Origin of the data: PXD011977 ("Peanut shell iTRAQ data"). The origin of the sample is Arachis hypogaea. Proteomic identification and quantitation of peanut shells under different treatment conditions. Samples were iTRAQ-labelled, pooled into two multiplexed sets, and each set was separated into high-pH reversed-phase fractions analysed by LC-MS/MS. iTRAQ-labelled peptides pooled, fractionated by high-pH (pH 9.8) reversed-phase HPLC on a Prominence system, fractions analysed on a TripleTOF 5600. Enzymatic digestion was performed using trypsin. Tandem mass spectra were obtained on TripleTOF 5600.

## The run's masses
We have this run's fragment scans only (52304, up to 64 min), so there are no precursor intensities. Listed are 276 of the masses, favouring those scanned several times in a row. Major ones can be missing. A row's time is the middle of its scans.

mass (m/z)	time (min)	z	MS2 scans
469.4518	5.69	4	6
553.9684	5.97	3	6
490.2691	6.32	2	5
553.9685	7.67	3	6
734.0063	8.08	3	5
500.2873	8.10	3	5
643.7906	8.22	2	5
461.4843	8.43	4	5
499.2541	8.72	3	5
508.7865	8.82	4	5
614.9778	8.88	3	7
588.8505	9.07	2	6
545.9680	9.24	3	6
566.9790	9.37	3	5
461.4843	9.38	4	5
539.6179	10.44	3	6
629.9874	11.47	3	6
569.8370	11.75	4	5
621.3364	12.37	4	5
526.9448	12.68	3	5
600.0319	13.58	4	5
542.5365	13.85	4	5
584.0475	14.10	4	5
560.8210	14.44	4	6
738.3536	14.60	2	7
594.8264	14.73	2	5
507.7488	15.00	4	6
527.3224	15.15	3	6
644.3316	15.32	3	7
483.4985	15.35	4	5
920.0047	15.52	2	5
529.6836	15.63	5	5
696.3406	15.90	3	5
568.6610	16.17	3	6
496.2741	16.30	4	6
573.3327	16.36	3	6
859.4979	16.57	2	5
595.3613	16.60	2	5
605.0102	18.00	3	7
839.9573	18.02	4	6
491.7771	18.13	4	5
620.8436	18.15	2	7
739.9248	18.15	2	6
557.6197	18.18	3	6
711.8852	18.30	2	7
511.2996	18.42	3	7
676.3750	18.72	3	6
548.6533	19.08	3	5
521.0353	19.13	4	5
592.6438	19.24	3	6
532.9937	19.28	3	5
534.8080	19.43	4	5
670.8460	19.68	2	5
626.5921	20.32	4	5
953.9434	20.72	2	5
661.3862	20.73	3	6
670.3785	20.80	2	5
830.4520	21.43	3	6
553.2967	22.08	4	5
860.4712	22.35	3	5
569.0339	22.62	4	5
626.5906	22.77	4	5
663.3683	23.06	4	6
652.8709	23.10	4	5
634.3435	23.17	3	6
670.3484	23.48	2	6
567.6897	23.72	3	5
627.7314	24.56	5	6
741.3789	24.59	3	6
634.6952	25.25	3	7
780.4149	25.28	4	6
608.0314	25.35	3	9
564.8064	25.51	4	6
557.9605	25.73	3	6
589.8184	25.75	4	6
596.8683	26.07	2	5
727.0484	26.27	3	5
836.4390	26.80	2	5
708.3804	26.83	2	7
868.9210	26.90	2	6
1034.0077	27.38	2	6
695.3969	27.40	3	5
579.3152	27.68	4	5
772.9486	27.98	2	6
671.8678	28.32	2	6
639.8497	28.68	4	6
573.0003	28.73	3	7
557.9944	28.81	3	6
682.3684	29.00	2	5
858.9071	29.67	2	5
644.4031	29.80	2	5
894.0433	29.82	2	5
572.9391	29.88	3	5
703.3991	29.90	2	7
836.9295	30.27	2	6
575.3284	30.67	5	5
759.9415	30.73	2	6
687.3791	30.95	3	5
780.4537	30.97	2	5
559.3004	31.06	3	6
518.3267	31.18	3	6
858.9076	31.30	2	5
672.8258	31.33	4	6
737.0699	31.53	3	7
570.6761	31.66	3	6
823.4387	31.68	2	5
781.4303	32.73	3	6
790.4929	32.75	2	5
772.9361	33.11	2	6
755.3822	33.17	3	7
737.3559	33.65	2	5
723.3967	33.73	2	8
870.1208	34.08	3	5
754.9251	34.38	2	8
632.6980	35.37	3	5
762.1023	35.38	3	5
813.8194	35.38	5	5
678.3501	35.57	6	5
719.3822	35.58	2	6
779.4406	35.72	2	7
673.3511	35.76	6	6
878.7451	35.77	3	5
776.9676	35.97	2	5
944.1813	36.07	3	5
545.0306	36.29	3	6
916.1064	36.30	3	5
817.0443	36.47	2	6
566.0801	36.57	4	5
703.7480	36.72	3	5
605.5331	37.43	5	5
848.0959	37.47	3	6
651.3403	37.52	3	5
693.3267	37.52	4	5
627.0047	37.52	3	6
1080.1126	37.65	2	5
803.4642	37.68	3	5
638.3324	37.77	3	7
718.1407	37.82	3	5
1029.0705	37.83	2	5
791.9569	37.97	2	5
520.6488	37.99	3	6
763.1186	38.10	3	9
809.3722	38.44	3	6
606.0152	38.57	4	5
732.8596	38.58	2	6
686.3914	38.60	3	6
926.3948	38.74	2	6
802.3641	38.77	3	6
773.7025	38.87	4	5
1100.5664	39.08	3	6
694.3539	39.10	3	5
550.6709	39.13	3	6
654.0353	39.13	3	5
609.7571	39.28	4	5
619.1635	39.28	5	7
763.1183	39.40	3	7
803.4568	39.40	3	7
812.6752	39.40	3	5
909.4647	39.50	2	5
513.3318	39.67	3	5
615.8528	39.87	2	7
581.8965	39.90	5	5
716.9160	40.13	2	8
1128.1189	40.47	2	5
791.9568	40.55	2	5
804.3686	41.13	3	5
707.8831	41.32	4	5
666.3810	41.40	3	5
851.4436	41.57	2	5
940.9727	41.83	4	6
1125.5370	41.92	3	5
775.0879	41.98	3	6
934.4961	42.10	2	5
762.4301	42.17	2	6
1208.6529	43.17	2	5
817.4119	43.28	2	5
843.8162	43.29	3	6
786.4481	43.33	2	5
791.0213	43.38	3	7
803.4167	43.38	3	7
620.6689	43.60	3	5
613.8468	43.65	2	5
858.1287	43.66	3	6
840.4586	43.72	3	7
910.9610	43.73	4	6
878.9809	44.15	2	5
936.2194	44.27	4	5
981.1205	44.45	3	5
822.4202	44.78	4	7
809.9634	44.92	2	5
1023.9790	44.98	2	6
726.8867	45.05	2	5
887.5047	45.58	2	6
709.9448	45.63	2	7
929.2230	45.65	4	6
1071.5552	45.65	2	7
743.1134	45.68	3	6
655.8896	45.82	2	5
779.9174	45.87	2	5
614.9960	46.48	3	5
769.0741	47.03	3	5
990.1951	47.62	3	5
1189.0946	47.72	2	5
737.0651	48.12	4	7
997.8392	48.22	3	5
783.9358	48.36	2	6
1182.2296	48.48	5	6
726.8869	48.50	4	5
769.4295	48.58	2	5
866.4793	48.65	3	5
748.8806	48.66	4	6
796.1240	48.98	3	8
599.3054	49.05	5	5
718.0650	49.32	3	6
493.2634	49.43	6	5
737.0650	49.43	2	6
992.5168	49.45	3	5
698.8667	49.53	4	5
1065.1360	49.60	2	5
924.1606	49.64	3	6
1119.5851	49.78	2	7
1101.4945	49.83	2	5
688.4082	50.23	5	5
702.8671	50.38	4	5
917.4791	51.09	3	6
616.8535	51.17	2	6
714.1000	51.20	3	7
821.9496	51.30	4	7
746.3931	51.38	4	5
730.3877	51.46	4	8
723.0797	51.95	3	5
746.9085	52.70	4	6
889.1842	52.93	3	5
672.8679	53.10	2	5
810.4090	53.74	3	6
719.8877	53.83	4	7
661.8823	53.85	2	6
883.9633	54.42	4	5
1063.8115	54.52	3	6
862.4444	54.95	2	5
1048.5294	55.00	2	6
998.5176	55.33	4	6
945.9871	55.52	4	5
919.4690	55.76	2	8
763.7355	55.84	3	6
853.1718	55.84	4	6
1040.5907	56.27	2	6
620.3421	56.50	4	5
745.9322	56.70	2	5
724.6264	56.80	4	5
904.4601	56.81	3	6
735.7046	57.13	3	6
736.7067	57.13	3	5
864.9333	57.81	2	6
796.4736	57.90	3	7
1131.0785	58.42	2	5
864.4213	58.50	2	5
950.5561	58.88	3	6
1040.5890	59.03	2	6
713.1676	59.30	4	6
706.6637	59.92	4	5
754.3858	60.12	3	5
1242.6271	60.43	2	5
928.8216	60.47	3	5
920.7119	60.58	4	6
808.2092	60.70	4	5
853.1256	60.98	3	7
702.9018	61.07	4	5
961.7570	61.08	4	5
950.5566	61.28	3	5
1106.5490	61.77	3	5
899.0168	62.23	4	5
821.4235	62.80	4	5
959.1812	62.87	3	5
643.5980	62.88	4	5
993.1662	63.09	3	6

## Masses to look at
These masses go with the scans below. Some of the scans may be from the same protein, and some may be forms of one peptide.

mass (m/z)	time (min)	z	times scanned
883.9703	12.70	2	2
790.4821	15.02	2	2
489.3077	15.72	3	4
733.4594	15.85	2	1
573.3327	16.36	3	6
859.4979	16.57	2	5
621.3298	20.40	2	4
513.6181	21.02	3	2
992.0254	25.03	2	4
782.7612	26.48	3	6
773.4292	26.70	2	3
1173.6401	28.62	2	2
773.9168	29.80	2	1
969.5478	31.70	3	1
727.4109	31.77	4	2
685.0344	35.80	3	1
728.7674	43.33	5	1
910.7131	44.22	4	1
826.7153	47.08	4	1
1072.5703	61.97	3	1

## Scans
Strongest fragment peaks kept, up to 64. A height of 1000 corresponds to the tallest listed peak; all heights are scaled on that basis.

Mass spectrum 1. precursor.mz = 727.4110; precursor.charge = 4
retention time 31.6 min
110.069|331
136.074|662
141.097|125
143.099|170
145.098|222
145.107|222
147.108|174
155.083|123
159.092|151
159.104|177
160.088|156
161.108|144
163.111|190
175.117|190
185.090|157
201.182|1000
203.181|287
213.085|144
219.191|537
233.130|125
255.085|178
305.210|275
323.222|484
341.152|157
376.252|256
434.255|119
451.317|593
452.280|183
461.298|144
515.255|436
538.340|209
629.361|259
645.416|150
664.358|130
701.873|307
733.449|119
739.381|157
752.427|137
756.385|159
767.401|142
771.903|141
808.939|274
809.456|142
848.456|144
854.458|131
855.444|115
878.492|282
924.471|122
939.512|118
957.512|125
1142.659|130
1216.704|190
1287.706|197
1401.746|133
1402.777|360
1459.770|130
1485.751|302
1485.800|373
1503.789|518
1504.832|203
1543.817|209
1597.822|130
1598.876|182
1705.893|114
Candidate peptides:
1. [iTRAQ8plex]-TDRPISLEADTLVVLTPDQSK[iTRAQ8plex] (confidence 90%)
Source protein: Pyruvate kinase (Ahy_B09g098675, A0A444XSJ2)
Fragment ions: 451.317: y1, 1503.789: b11, 1485.800: b11-H2O, 701.873: b10(2+), 878.492: y5, 305.210: intact tag, 808.939: b12(2+), 538.340: y2, 1287.706: b9, 1216.704: b8, 1598.876: b12-H2O, 957.512: b6-NH3

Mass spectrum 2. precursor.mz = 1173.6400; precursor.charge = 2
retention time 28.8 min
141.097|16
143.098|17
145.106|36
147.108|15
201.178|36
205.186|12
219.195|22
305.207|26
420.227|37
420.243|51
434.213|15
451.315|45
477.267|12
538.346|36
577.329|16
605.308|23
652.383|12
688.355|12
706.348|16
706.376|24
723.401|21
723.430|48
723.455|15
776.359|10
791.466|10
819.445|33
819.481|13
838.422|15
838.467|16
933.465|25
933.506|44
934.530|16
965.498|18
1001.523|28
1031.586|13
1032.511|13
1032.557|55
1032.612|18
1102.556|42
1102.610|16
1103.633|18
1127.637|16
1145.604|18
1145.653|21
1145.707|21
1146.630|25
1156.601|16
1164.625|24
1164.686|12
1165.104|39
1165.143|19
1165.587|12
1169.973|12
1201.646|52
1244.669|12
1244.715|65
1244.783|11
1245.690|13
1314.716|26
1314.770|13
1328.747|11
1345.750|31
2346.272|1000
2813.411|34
Candidate peptides:
1. [iTRAQ8plex]-DGQTLNVLVTYDANSK[iTRAQ8plex] (confidence 99%)
Source protein: Legume lectin domain-containing protein (Ahy_A09g041438, A0A445BCR7)
Fragment ions: 2346.272: precursor, 1244.715: b9, 1032.557: b7, 1201.646: y8, 420.243: b1, 723.430: y4, 451.315: y1, 933.506: b6, 1102.556: y7, 538.346: y2, 819.445: b5, 1345.750: b10, 1001.523: y6, 1314.716: y9, 1164.625: precursor-H2O(2+), 706.376: b4, 605.308: b3, 1145.653: b8, 1165.143: precursor-NH3(2+), 838.467: y5, 1127.637: b8-H2O, 577.329: a3, 477.267: b2, 652.383: y3, 688.355: b4-H2O, 1328.747: b10-NH3

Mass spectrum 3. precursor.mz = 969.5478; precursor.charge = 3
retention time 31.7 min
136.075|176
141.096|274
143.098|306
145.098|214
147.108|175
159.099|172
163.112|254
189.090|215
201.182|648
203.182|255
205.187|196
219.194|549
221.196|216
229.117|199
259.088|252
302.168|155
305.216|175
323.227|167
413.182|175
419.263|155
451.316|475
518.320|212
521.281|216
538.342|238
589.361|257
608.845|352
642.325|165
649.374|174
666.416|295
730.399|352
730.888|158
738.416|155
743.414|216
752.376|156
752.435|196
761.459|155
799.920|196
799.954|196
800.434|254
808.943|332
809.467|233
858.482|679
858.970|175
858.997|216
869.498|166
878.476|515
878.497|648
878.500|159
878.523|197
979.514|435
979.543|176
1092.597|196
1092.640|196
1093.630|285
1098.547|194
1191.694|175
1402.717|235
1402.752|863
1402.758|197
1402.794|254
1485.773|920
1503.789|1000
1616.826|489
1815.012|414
Same neutral mass as scan 1, in a different charge state and at about the same time. The peaks in common include that scan's b11, b12(2+), y1, y2 and y5.
Candidate peptides:
1. [iTRAQ8plex]-TDRPISLEADTLVVLTPDQSK[iTRAQ8plex] (confidence 99%)
Source protein: Pyruvate kinase (Ahy_B09g098675, A0A444XSJ2)
Fragment ions: 1503.789: b11, 1485.773: b11-H2O, 1402.752: b10, 858.482: b13(2+), 878.497: y5, 451.316: y1, 1815.012: b14, 608.845: b8(2+), 808.943: b12(2+), 666.416: y3, 800.434: b12-NH3(2+), 538.342: y2, 521.281: b2, 1092.640: y7, 979.543: y6, 1191.694: y8, 649.374: y3-NH3, 869.498: b5-H2O

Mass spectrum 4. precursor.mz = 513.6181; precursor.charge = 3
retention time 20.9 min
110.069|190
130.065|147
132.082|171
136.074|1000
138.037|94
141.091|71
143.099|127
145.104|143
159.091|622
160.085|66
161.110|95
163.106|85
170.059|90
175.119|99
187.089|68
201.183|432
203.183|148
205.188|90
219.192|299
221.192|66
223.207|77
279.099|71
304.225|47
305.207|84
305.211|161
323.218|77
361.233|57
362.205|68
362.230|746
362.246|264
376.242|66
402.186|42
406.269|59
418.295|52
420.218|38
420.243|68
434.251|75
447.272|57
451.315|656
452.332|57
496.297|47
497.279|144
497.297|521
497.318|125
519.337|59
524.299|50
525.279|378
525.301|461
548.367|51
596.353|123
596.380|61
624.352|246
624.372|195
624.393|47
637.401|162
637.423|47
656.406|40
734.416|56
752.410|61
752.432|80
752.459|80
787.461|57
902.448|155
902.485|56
Candidate peptides:
1. [iTRAQ8plex]-GYVYDWK[iTRAQ8plex] (confidence 99%)
Source protein: phenylalanine--tRNA ligase (Ahy_B03g068108, A0A445A8T5)
Fragment ions: 136.074: immonium Y, 362.230: b1, 451.315: y1, 159.091: immonium W, 497.297: a2, 525.301: b2, 624.372: b3, 637.401: y2, 902.448: b5, 752.432: y3, 279.099: int YD, 596.380: a3, 734.416: y3-H2O

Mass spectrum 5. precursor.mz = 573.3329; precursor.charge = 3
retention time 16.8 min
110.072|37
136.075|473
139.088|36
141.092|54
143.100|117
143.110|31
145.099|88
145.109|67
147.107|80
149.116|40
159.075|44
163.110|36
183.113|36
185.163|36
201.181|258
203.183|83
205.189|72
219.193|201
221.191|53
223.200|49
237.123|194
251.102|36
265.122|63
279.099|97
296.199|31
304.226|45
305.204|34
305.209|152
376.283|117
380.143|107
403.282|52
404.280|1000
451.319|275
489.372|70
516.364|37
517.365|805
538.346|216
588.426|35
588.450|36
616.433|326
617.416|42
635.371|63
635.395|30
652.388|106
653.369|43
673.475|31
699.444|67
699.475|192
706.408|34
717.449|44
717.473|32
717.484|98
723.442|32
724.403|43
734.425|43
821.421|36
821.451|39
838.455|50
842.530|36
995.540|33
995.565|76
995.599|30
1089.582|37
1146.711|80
Compared with scan 2, the neutral mass is about 628.29 Da lighter. The peaks in common include that scan's y1, y2, y3, y4 and y5. Moved by the same mass: scan 2's b8 to 517.365 (b2 here), b9 to 616.433 (b3 here).
Candidate peptides:
1. [iTRAQ8plex]-VLVTYDANSK[iTRAQ8plex] (confidence 99%)
Source protein: Legume lectin domain-containing protein (Ahy_A09g041438, A0A445BCR7)
Fragment ions: 404.280: b1, 517.365: b2, 136.075: immonium Y, 616.433: b3, 451.319: y1, 538.346: y2, 699.475: b4-H2O, 376.283: a1, 380.143: int TYD, 652.388: y3, 717.484: b4, 279.099: int YD, 995.565: b6, 489.372: a2, 635.371: y3-NH3, 838.455: y5, 588.450: a3, 821.421: y5-NH3, 251.102: int YD-CO, 706.408: y4-NH3, 723.442: y4

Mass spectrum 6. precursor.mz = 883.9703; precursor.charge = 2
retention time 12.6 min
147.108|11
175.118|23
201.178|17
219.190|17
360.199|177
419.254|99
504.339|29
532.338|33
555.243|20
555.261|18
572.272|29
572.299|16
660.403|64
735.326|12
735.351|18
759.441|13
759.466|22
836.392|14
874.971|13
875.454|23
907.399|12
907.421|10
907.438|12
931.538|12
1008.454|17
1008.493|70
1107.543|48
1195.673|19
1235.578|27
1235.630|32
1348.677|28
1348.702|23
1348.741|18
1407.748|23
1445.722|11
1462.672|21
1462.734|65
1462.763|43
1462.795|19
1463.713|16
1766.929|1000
Candidate peptides:
1. [iTRAQ8plex]-NLQVTATYPDGQR (confidence 99%)
Source protein: Legume lectin domain-containing protein (Ahy_A09g041438, A0A445BCR7)
Fragment ions: 1766.929: precursor, 360.199: y3, 419.254: b1, 1008.493: y9, 660.403: b3, 1107.543: y10, 532.338: b2, 504.339: a2, 572.272: y5, 1348.677: y12, 1235.578: y11, 875.454: precursor-NH3(2+), 175.118: y1, 1407.748: b10, 759.466: b4, 1195.673: b8, 735.351: y6, 555.261: y5-NH3, 836.392: y7, 874.971: precursor-H2O(2+), 931.538: b6, 907.421: y8

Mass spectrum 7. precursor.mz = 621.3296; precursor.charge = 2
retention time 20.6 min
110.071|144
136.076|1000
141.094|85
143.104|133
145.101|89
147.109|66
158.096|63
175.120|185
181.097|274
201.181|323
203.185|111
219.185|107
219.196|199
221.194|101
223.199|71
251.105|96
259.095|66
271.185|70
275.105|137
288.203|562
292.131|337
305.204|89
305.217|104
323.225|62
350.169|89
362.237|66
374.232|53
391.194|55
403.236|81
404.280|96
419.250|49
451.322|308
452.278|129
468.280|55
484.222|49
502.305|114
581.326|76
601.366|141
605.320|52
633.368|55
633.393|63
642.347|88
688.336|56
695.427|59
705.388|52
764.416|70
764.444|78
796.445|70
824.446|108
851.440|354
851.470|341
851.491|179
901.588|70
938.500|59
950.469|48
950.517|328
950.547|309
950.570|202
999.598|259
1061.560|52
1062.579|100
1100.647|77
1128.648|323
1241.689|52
Candidate peptides:
1. YQVSYVVDLR (confidence 99%)
Source protein: Legume lectin domain-containing protein (Ahy_A09g041438, A0A445BCR7)
Fragment ions: 136.076: immonium Y, 288.203: y2, 851.470: y7, 292.131: b2, 950.517: y8, 175.120: y1, 601.366: y5, 275.105: b2-NH3, 502.305: y4, 350.169: int VSY, 403.236: y3, 764.416: y6, 391.194: b3, 1061.560: y9-NH3

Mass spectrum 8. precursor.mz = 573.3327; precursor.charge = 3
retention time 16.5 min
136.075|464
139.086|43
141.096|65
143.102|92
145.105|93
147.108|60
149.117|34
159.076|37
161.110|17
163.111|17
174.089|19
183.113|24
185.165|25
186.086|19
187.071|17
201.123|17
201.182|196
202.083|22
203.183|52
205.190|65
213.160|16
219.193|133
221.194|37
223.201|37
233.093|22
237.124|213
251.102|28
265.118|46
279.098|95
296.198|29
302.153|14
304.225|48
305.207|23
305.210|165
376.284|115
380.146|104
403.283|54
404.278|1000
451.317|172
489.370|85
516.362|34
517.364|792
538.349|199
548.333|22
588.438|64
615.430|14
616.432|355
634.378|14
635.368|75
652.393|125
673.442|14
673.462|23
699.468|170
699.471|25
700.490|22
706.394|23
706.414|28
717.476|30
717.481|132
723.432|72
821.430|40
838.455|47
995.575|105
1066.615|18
Same precursor as scan 5 and at about the same time. Shared peaks include that scan's b3, b4, b6, y1, y2, y3, y4 and y5.
Candidate peptides:
1. [iTRAQ8plex]-VLVTYDANSK[iTRAQ8plex] (confidence 99%)
Source protein: Legume lectin domain-containing protein (Ahy_A09g041438, A0A445BCR7)
Fragment ions: 404.278: b1, 517.364: b2, 136.075: immonium Y, 616.432: b3, 237.124: int TY-CO, 538.349: y2, 451.317: y1, 305.210: intact tag, 717.481: b4, 652.393: y3, 376.284: a1, 995.575: b6, 380.146: int TYD, 279.098: int YD, 489.370: a2, 635.368: y3-NH3, 723.432: y4, 588.438: a3, 838.455: y5, 265.118: int TY, 821.430: y5-NH3, 159.076: int DA-CO, 251.102: int YD-CO, 699.471: b4-H2O, 185.165: int LV-CO, 183.113: int VT-H2O, 202.083: int NS, 186.086: int AN, 1066.615: b7, 187.071: int DA, 201.123: int VT, 213.160: int LV, 634.378: y3-H2O

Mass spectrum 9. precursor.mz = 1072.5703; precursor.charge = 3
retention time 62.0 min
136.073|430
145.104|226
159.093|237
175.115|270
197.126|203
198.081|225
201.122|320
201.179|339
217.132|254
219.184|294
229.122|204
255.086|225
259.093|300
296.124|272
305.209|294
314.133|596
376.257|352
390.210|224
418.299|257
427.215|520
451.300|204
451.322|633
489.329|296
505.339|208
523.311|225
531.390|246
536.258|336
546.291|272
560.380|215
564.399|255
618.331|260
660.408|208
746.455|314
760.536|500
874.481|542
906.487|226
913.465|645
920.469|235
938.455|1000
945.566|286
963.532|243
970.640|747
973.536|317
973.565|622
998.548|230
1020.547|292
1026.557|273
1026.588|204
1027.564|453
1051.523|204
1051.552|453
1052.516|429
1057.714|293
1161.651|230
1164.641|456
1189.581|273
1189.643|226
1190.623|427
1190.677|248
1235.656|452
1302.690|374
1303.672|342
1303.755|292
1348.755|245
Candidate peptides:
1. [iTRAQ8plex]-AIAGEAGVPFYQMAGSEFVEVLVGVGSAR (confidence 90%)
Source protein: AAA+ ATPase domain-containing protein (Ahy_B03g064520, A0A444ZZQ0)
Fragment ions: 973.565: b8, 874.481: b7, 136.073: immonium Y, 376.257: b1, 489.329: b2, 305.209: intact tag, 945.566: a8, 546.291: y6, 175.115: y1, 390.210: y4, 560.380: b3

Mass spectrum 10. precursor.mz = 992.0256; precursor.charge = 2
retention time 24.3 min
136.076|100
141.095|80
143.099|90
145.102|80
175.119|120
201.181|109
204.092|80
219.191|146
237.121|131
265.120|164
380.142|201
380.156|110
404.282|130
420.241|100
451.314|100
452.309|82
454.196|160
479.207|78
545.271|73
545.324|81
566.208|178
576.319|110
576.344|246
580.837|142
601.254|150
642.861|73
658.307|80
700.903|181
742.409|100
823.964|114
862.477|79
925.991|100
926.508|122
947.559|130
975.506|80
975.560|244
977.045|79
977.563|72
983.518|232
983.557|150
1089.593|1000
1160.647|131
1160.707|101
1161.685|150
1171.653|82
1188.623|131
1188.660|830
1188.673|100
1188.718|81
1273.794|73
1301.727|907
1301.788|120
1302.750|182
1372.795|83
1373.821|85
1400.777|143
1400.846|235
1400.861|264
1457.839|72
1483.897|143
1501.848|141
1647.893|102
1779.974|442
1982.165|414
Candidate peptides:
1. [iTRAQ8plex]-RDGQTLNVLVTYDAN (confidence 99%)
Source protein: Legume lectin domain-containing protein (Ahy_A09g041438, A0A445BCR7)
Fragment ions: 1089.593: b7, 1301.727: b9, 1188.660: b8, 1779.974: b13, 576.344: b2, 975.560: b6, 983.518: precursor-NH3(2+), 380.142: int TYD, 700.903: b10(2+), 566.208: y5-NH3, 265.120: int TY, 1501.848: b11, 237.121: int TY-CO, 947.559: a6, 823.964: b12-H2O(2+), 1647.893: b12-NH3, 136.076: immonium Y, 925.991: b14(2+), 1171.653: b8-NH3, 862.477: b5, 642.861: b9-NH3(2+)

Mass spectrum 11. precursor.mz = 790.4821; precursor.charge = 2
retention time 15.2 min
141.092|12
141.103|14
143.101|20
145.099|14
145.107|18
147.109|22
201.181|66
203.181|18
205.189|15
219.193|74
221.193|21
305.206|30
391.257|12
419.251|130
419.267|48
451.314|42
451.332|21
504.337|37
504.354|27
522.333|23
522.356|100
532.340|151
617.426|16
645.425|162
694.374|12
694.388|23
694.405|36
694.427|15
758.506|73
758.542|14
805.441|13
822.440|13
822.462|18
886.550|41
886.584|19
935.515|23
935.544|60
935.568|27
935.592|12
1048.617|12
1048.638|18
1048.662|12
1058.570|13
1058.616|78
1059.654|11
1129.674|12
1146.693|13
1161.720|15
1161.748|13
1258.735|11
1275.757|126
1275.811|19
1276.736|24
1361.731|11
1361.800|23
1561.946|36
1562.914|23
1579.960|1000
Candidate peptides:
1. [iTRAQ8plex]-NLILQGDAK[iTRAQ8plex] (confidence 99%)
Source protein: Legume lectin domain-containing protein (Ahy_A09g041438, A0A445BCR7)
Fragment ions: 1579.960: precursor, 645.425: b3, 532.340: b2, 419.251: b1, 522.356: y2, 1058.616: b7, 758.506: b4, 935.544: y6, 451.314: y1, 886.550: b5, 504.337: a2, 694.405: y4, 1048.638: y7, 822.462: y5, 617.426: a3, 1161.720: y8, 805.441: y5-NH3, 1129.674: b8, 391.257: a1

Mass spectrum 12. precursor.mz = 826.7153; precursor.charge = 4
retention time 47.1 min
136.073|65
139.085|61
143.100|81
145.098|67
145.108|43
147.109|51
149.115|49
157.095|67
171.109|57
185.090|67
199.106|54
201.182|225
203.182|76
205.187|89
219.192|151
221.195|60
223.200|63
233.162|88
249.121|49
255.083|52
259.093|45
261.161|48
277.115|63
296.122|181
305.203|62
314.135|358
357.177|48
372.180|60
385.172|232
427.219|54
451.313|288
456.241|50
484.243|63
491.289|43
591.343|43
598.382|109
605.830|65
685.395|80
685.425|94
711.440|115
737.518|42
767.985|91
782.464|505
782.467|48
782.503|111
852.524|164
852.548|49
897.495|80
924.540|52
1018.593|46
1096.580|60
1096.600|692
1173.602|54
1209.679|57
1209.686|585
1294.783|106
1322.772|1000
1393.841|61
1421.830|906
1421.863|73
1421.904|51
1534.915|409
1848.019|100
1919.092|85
Candidate peptides:
1. [iTRAQ8plex]-K[iTRAQ8plex]DEDLLVLPTDAVLFEDPSFK[iTRAQ8plex] (confidence 99%)
Source protein: L-ascorbate peroxidase (Ahy_A07g033732, A0A445CA13)
Fragment ions: 1322.772: b6, 1421.830: b7, 1096.600: b4, 1209.686: b5, 1534.915: b8, 314.135: int PTD, 451.313: y1, 385.172: int PTDA, 296.122: int PTD-H2O, 711.440: b7(2+), 598.382: y2, 1294.783: a6, 1848.019: b11, 685.425: y3, 1919.092: b12, 897.495: y5, 185.090: int PS, 157.095: int PS-CO, 277.115: int FE, 1393.841: a7, 427.219: int LPTD, 1173.602: y7, 199.106: int PT, 924.540: b11(2+), 249.121: int FE-CO, 852.548: b2, 782.467: y4, 491.289: b3(2+), 737.518: b1

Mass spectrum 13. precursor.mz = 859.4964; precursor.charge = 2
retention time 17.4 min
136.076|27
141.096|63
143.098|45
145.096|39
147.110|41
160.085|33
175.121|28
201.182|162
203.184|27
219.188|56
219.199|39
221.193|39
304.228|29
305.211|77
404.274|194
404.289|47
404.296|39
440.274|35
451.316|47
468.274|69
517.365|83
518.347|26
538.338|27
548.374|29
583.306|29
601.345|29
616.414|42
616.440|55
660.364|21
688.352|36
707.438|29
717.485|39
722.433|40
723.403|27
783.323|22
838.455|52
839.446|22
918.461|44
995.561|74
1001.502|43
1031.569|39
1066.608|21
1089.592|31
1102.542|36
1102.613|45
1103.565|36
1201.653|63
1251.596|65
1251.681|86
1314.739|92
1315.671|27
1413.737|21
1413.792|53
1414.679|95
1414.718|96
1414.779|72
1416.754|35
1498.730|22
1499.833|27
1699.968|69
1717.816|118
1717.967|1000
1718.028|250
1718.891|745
The same neutral mass as scan 5, at another charge. Recurring here: that scan's b1, b2, b3, b4, b6, y1 and y5.
Candidate peptides:
1. [iTRAQ8plex]-VLVTYDANSK[iTRAQ8plex] (confidence 99%)
Source protein: Legume lectin domain-containing protein (Ahy_A09g041438, A0A445BCR7)
Fragment ions: 404.274: b1, 1314.739: y9, 517.365: b2, 305.211: intact tag, 995.561: b6, 1201.653: y8, 616.440: b3, 838.455: y5, 451.316: y1, 1001.502: y6, 717.485: b4, 136.076: immonium Y, 1066.608: b7

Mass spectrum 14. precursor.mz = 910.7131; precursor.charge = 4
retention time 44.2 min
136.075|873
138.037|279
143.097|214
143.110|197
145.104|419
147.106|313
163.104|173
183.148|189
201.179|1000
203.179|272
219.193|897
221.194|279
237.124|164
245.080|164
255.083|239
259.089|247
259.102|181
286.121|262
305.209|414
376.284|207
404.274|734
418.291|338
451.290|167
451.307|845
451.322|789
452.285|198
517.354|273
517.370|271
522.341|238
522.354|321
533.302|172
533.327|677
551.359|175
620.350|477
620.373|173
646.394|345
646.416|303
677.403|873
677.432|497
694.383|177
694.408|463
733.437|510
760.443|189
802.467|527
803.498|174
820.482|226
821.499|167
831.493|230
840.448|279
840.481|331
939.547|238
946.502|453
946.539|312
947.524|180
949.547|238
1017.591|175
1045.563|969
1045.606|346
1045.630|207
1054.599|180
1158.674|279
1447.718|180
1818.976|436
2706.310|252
Against scan 11, the neutral mass is about 2059.87 Da heavier. Shared peaks include scan 11's y1, y2 and y4.
Candidate peptides:
1. [iTRAQ8plex]-LDSLSFSYNNFEQDDERNLILQGDAK[iTRAQ8plex] (confidence 90%)
Source protein: Legume lectin domain-containing protein (Ahy_A09g041438, A0A445BCR7)
Fragment ions: 136.075: immonium Y, 451.322: y1, 533.327: b2, 802.467: b5-H2O, 733.437: b4, 620.350: b3, 694.408: y4, 418.291: b1, 522.354: y2, 949.547: b6-H2O, 820.482: b5

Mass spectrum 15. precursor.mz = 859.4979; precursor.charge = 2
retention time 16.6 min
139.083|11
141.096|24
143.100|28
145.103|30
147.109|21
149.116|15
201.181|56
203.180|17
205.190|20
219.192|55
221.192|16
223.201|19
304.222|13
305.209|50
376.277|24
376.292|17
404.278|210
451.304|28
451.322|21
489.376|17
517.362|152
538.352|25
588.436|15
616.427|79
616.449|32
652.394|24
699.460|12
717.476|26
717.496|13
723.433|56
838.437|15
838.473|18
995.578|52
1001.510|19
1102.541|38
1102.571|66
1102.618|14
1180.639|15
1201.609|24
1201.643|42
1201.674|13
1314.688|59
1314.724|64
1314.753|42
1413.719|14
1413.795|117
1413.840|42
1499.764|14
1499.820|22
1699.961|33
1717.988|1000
The same precursor as scan 13. Shared peaks include scan 13's b3, b4, b6, y1, y5, y6, y8 and y9.
Candidate peptides:
1. [iTRAQ8plex]-VLVTYDANSK[iTRAQ8plex] (confidence 99%)
Source protein: Legume lectin domain-containing protein (Ahy_A09g041438, A0A445BCR7)
Fragment ions: 1717.988: precursor, 404.278: b1, 517.362: b2, 616.427: b3, 1102.571: y7, 1314.724: y9, 723.433: y4, 995.578: b6, 1201.643: y8, 717.476: b4, 538.352: y2, 652.394: y3, 451.322: y1, 1001.510: y6, 838.473: y5, 376.292: a1, 489.376: a2, 588.436: a3, 1180.639: b8, 699.460: b4-H2O

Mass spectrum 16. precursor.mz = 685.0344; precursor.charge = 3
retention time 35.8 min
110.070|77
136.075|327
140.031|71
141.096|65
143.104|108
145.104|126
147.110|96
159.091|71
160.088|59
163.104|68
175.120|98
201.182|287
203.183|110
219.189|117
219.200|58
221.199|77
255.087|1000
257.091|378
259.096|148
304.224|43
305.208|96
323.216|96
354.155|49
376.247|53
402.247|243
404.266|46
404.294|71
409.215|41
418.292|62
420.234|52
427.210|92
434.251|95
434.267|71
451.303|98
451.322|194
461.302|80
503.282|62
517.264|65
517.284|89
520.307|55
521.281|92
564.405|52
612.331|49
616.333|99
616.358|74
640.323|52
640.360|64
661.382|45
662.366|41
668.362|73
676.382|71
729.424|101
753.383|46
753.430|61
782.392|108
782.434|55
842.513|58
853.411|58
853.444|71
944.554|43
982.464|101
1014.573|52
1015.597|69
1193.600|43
Candidate peptides:
1. [iTRAQ8plex]-ESFNAEAASLLVN[Deamidated]NLR (confidence 98%)
Source protein: Aldehyde dehydrogenase (Ahy_A07g035083, A0A445CDC1)
Fragment ions: 402.247: y3, 782.392: b4, 729.424: y6, 982.464: b6, 616.333: y5, 175.120: y1, 434.251: b1, 521.281: b2, 668.362: b3, 853.444: b5, 517.264: y4, 640.360: a3, 503.282: b2-H2O, 842.513: y7

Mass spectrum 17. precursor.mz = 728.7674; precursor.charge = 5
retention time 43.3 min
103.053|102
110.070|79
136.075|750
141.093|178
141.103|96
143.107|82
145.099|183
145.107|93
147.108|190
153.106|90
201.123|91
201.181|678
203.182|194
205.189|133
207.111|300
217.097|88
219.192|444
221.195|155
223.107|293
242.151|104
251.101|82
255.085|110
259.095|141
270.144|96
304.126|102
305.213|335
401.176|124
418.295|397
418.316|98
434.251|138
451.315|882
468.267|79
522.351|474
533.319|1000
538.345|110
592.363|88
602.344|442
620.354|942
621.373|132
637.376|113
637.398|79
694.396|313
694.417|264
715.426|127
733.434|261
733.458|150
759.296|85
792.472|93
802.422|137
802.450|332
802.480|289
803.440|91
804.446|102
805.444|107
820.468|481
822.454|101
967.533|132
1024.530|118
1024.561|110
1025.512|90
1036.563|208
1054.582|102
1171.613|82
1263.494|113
Same neutral mass as scan 14, at another charge. The peaks in common include scan 14's b1, b2, b3, b4, b5, y1, y2 and y4.
Candidate peptides:
1. [iTRAQ8plex]-LDSLSFSYNNFEQDDERNLILQGDAK[iTRAQ8plex] (confidence 99%)
Source protein: Legume lectin domain-containing protein (Ahy_A09g041438, A0A445BCR7)
Fragment ions: 533.319: b2, 620.354: b3, 451.315: y1, 136.075: immonium Y, 820.468: b5, 522.351: y2, 602.344: b3-H2O, 418.295: b1, 305.213: intact tag, 802.450: b5-H2O, 694.396: y4, 223.107: int SY-CO, 733.434: b4, 1036.563: b7-H2O, 967.533: b6, 715.426: b4-H2O, 401.176: int DER, 1024.530: y15(2+), 637.376: y3, 804.446: y5-H2O, 822.454: y5, 792.472: a5, 201.123: int SL, 592.363: a3, 251.101: int SY, 468.267: y6(2+)

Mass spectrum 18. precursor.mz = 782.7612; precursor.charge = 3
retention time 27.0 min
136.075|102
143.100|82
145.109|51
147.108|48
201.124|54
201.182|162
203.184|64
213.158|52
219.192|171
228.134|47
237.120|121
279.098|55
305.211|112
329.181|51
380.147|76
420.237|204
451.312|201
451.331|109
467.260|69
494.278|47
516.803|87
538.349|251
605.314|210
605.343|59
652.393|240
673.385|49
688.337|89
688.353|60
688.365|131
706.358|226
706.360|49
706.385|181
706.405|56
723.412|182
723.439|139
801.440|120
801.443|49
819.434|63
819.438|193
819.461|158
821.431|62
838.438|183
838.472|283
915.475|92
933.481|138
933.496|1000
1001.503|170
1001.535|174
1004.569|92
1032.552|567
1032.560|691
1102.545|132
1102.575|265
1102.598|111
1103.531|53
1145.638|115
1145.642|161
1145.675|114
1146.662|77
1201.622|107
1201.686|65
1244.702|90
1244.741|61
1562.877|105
The same neutral mass as scan 2, at another charge, but 2 min earlier. The peaks in common include scan 2's y1, y2, y3, y4, y5, y6, y7 and y8.
Candidate peptides:
1. [iTRAQ8plex]-DGQTLNVLVTYDANSK[iTRAQ8plex] (confidence 99%)
Source protein: Legume lectin domain-containing protein (Ahy_A09g041438, A0A445BCR7)
Fragment ions: 933.496: b6, 1032.560: b7, 838.472: y5, 1102.575: y7, 538.349: y2, 652.393: y3, 605.314: b3, 420.237: b1, 451.312: y1, 1001.535: y6, 1145.642: b8, 819.461: b5, 723.439: y4, 801.440: b5-H2O, 305.211: intact tag, 1201.622: y8, 136.075: immonium Y, 915.475: b6-H2O, 1004.569: a7, 1244.702: b9, 380.147: int TYD, 821.431: y5-NH3, 688.353: b4-H2O, 706.405: y4-NH3, 279.098: int YD, 201.124: int VT, 213.158: int VL, 329.181: int TLN, 706.360: b4, 228.134: int LN

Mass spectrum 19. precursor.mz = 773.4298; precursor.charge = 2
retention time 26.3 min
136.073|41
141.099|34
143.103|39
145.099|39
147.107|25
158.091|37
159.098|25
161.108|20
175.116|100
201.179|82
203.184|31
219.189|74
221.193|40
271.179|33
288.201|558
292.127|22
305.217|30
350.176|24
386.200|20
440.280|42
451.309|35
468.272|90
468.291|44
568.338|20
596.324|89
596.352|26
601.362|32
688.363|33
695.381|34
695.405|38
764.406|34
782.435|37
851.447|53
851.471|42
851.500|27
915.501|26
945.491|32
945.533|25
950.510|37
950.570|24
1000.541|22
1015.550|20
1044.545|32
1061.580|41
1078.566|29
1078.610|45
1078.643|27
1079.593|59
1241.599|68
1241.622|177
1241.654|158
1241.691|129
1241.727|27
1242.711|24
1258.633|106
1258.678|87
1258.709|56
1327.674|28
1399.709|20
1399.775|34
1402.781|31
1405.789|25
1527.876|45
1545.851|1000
Against scan 7, the neutral mass is about 304.20 Da heavier. Shared peaks include that scan's y1, y2, y5, y7 and y8. Moved by the same mass: scan 7's b2 to 596.324, b3 to 695.405.
Candidate peptides:
1. [iTRAQ8plex]-YQVSYVVDLR (confidence 99%)
Source protein: Legume lectin domain-containing protein (Ahy_A09g041438, A0A445BCR7)
Fragment ions: 1545.851: precursor, 288.201: y2, 1241.622: b8-NH3, 175.116: y1, 468.272: b1, 596.324: b2, 1258.678: b8, 1078.610: y9, 851.471: y7, 440.280: a1, 136.073: immonium Y, 1061.580: y9-NH3, 695.405: b3, 782.435: b4, 158.091: y1-NH3, 950.510: y8, 764.406: b4-H2O, 271.179: y2-NH3, 945.491: b5, 1044.545: b6, 601.362: y5, 386.200: y3-NH3, 568.338: a2

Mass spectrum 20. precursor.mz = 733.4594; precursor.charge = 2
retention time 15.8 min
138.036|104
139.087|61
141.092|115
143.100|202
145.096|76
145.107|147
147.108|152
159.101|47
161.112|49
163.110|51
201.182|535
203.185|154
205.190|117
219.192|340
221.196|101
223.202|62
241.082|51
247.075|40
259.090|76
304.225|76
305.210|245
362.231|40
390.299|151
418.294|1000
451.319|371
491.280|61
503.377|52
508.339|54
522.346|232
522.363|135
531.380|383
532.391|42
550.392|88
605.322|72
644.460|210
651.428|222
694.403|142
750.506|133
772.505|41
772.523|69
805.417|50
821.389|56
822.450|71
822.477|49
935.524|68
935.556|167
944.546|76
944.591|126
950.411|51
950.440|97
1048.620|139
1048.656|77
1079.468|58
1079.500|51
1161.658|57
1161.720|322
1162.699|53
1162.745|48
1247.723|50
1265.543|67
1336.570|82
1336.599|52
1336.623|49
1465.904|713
Against scan 11, the neutral mass is about 114.05 Da lighter. The peaks in common include scan 11's y1, y2, y4, y5, y6 and y7. Moved by the same mass: scan 11's b2 to 418.294 (b1 here), b3 to 531.380 (b2 here), b4 to 644.460 (b3 here), b5 to 772.523 (b4 here).
Candidate peptides:
1. [iTRAQ8plex]-LILQGDAK[iTRAQ8plex] (confidence 99%)
Source protein: Legume lectin domain-containing protein (Ahy_A09g041438, A0A445BCR7)
Fragment ions: 418.294: b1, 531.380: b2, 451.319: y1, 305.210: intact tag, 644.460: b3, 935.556: y6, 390.299: a1, 694.403: y4, 1048.620: y7, 522.363: y2, 822.450: y5, 772.523: b4, 503.377: a2

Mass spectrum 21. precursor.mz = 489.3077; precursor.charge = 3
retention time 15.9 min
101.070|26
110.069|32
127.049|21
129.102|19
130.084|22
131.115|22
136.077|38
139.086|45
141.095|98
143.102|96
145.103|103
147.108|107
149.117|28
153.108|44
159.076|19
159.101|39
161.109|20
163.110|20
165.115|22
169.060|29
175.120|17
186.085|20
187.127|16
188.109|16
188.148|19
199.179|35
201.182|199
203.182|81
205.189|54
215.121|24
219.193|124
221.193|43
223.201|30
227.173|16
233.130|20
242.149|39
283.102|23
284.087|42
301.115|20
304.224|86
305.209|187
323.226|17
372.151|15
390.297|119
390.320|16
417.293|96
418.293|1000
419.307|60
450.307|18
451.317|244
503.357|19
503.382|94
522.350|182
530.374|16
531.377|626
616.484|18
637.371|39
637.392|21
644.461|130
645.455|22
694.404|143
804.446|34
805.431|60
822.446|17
Same neutral mass as scan 20, in a different charge state and at about the same time. The peaks in common include scan 20's b1, b2, b3, y1, y2, y4 and y5.
Candidate peptides:
1. [iTRAQ8plex]-LILQGDAK[iTRAQ8plex] (confidence 99%)
Source protein: Legume lectin domain-containing protein (Ahy_A09g041438, A0A445BCR7)
Fragment ions: 418.293: b1, 531.377: b2, 451.317: y1, 305.209: intact tag, 522.350: y2, 694.404: y4, 644.461: b3, 390.297: a1, 503.382: a2, 805.431: y5-NH3, 242.149: int LQ, 199.179: int IL-CO, 804.446: y5-H2O, 101.070: immonium Q, 637.392: y3, 301.115: int QGD, 186.085: int QG, 822.446: y5, 227.173: int IL, 372.151: int QGDA

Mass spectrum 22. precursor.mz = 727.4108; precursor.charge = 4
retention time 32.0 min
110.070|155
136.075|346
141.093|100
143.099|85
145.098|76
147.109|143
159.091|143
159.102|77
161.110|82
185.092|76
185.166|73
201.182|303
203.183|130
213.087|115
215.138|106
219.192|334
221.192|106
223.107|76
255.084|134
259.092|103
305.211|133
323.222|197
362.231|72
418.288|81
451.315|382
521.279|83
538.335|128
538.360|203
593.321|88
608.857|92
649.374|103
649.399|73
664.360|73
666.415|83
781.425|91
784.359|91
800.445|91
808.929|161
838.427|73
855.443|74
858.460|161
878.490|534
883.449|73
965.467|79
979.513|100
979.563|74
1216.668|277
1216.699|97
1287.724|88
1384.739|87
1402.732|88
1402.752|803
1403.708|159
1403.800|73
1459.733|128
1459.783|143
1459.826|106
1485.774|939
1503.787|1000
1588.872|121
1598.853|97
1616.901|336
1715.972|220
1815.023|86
Same precursor as scan 1 and at about the same time. The peaks in common include that scan's b8, b9, b11, b12(2+), y1 and y5.
Candidate peptides:
1. [iTRAQ8plex]-TDRPISLEADTLVVLTPDQSK[iTRAQ8plex] (confidence 99%)
Source protein: Pyruvate kinase (Ahy_B09g098675, A0A444XSJ2)
Fragment ions: 1503.787: b11, 1485.774: b11-H2O, 1402.752: b10, 878.490: y5, 451.315: y1, 1616.901: b12, 1715.972: b13, 538.360: y2, 808.929: b12(2+), 305.211: intact tag, 213.087: int PD, 215.138: int TL, 649.374: y3-NH3, 1216.699: b8, 1598.853: b12-H2O, 608.857: b8(2+), 800.445: b12-NH3(2+), 781.425: y4, 1287.724: b9, 1384.739: b10-H2O, 1815.023: b14, 521.279: b2, 666.415: y3, 185.092: int PD-CO, 649.399: a3

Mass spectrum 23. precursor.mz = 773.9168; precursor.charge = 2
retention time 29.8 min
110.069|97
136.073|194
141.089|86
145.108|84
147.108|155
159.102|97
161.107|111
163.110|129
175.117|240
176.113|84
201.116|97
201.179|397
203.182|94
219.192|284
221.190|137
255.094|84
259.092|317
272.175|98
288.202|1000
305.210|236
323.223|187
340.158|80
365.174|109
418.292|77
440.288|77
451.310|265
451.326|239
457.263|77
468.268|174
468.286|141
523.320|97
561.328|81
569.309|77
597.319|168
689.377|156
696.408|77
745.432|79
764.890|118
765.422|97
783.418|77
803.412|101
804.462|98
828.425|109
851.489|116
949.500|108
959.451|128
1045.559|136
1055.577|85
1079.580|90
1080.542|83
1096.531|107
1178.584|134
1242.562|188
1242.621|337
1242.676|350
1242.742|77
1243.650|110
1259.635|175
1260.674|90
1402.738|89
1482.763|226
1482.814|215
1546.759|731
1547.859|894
Compared with scan 19, this peptide measures about 0.97 Da heavier. Recurring here: scan 19's b1, y1 and y2. Shifted by that mass: that scan's b4 to 783.418, b8 to 1259.635, y9 to 1079.580.
Candidate peptides:
1. [iTRAQ8plex]-YQ[Deamidated]VSYVVDLR (confidence 99%)
Source protein: Legume lectin domain-containing protein (Ahy_A09g041438, A0A445BCR7)
Fragment ions: 288.202: y2, 1242.621: b8-NH3, 175.117: y1, 305.210: intact tag, 136.073: immonium Y, 1259.635: b8, 468.268: b1, 597.319: b2, 1045.559: b6, 765.422: precursor-NH3(2+), 1079.580: y9, 783.418: b4, 440.288: a1

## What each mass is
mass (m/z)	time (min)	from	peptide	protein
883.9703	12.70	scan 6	[iTRAQ8plex]-NLQVTATYPDGQR	Legume lectin domain-containing protein (A0A445BCR7)
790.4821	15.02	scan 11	[iTRAQ8plex]-NLILQGDAK[iTRAQ8plex]	Legume lectin domain-containing protein (A0A445BCR7)
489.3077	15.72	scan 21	[iTRAQ8plex]-LILQGDAK[iTRAQ8plex]	Legume lectin domain-containing protein (A0A445BCR7)
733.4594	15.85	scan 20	[iTRAQ8plex]-LILQGDAK[iTRAQ8plex]	Legume lectin domain-containing protein (A0A445BCR7)
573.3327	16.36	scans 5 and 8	[iTRAQ8plex]-VLVTYDANSK[iTRAQ8plex]	Legume lectin domain-containing protein (A0A445BCR7)
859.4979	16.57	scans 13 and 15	[iTRAQ8plex]-VLVTYDANSK[iTRAQ8plex]	Legume lectin domain-containing protein (A0A445BCR7)
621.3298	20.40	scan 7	YQVSYVVDLR	Legume lectin domain-containing protein (A0A445BCR7)
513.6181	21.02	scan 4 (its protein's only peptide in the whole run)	[iTRAQ8plex]-GYVYDWK[iTRAQ8plex]	phenylalanine--tRNA ligase (A0A445A8T5) (rests on one peptide)
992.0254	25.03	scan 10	[iTRAQ8plex]-RDGQTLNVLVTYDAN	Legume lectin domain-containing protein (A0A445BCR7)
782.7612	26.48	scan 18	[iTRAQ8plex]-DGQTLNVLVTYDANSK[iTRAQ8plex]	Legume lectin domain-containing protein (A0A445BCR7)
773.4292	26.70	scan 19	[iTRAQ8plex]-YQVSYVVDLR	Legume lectin domain-containing protein (A0A445BCR7)
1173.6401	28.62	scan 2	[iTRAQ8plex]-DGQTLNVLVTYDANSK[iTRAQ8plex]	Legume lectin domain-containing protein (A0A445BCR7)
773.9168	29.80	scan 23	[iTRAQ8plex]-YQ[Deamidated]VSYVVDLR	Legume lectin domain-containing protein (A0A445BCR7)
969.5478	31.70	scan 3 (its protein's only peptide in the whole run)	[iTRAQ8plex]-TDRPISLEADTLVVLTPDQSK[iTRAQ8plex]	Pyruvate kinase (A0A444XSJ2) (rests on one peptide)
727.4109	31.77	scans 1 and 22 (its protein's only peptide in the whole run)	[iTRAQ8plex]-TDRPISLEADTLVVLTPDQSK[iTRAQ8plex]	Pyruvate kinase (A0A444XSJ2) (rests on one peptide)
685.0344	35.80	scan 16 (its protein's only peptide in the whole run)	[iTRAQ8plex]-ESFNAEAASLLVN[Deamidated]NLR	Aldehyde dehydrogenase (A0A445CDC1) (rests on one peptide)
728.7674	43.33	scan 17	[iTRAQ8plex]-LDSLSFSYNNFEQDDERNLILQGDAK[iTRAQ8plex]	Legume lectin domain-containing protein (A0A445BCR7)
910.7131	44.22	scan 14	[iTRAQ8plex]-LDSLSFSYNNFEQDDERNLILQGDAK[iTRAQ8plex]	Legume lectin domain-containing protein (A0A445BCR7)
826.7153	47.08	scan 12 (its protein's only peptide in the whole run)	[iTRAQ8plex]-K[iTRAQ8plex]DEDLLVLPTDAVLFEDPSFK[iTRAQ8plex]	L-ascorbate peroxidase (A0A445CA13) (rests on one peptide)
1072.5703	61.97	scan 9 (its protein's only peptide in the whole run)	[iTRAQ8plex]-AIAGEAGVPFYQMAGSEFVEVLVGVGSAR	AAA+ ATPase domain-containing protein (A0A444ZZQ0) (rests on one peptide)

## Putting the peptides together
- Scans 2, 5, 6, 7, 8, 10, 11, 13, 14, 15, 17, 18, 19, 20, 21 and 23: 8 peptides of Legume lectin domain-containing protein (Ahy_A09g041438, A0A445BCR7). These scans cover residues 28-53 and 194-233 of its 281 residues.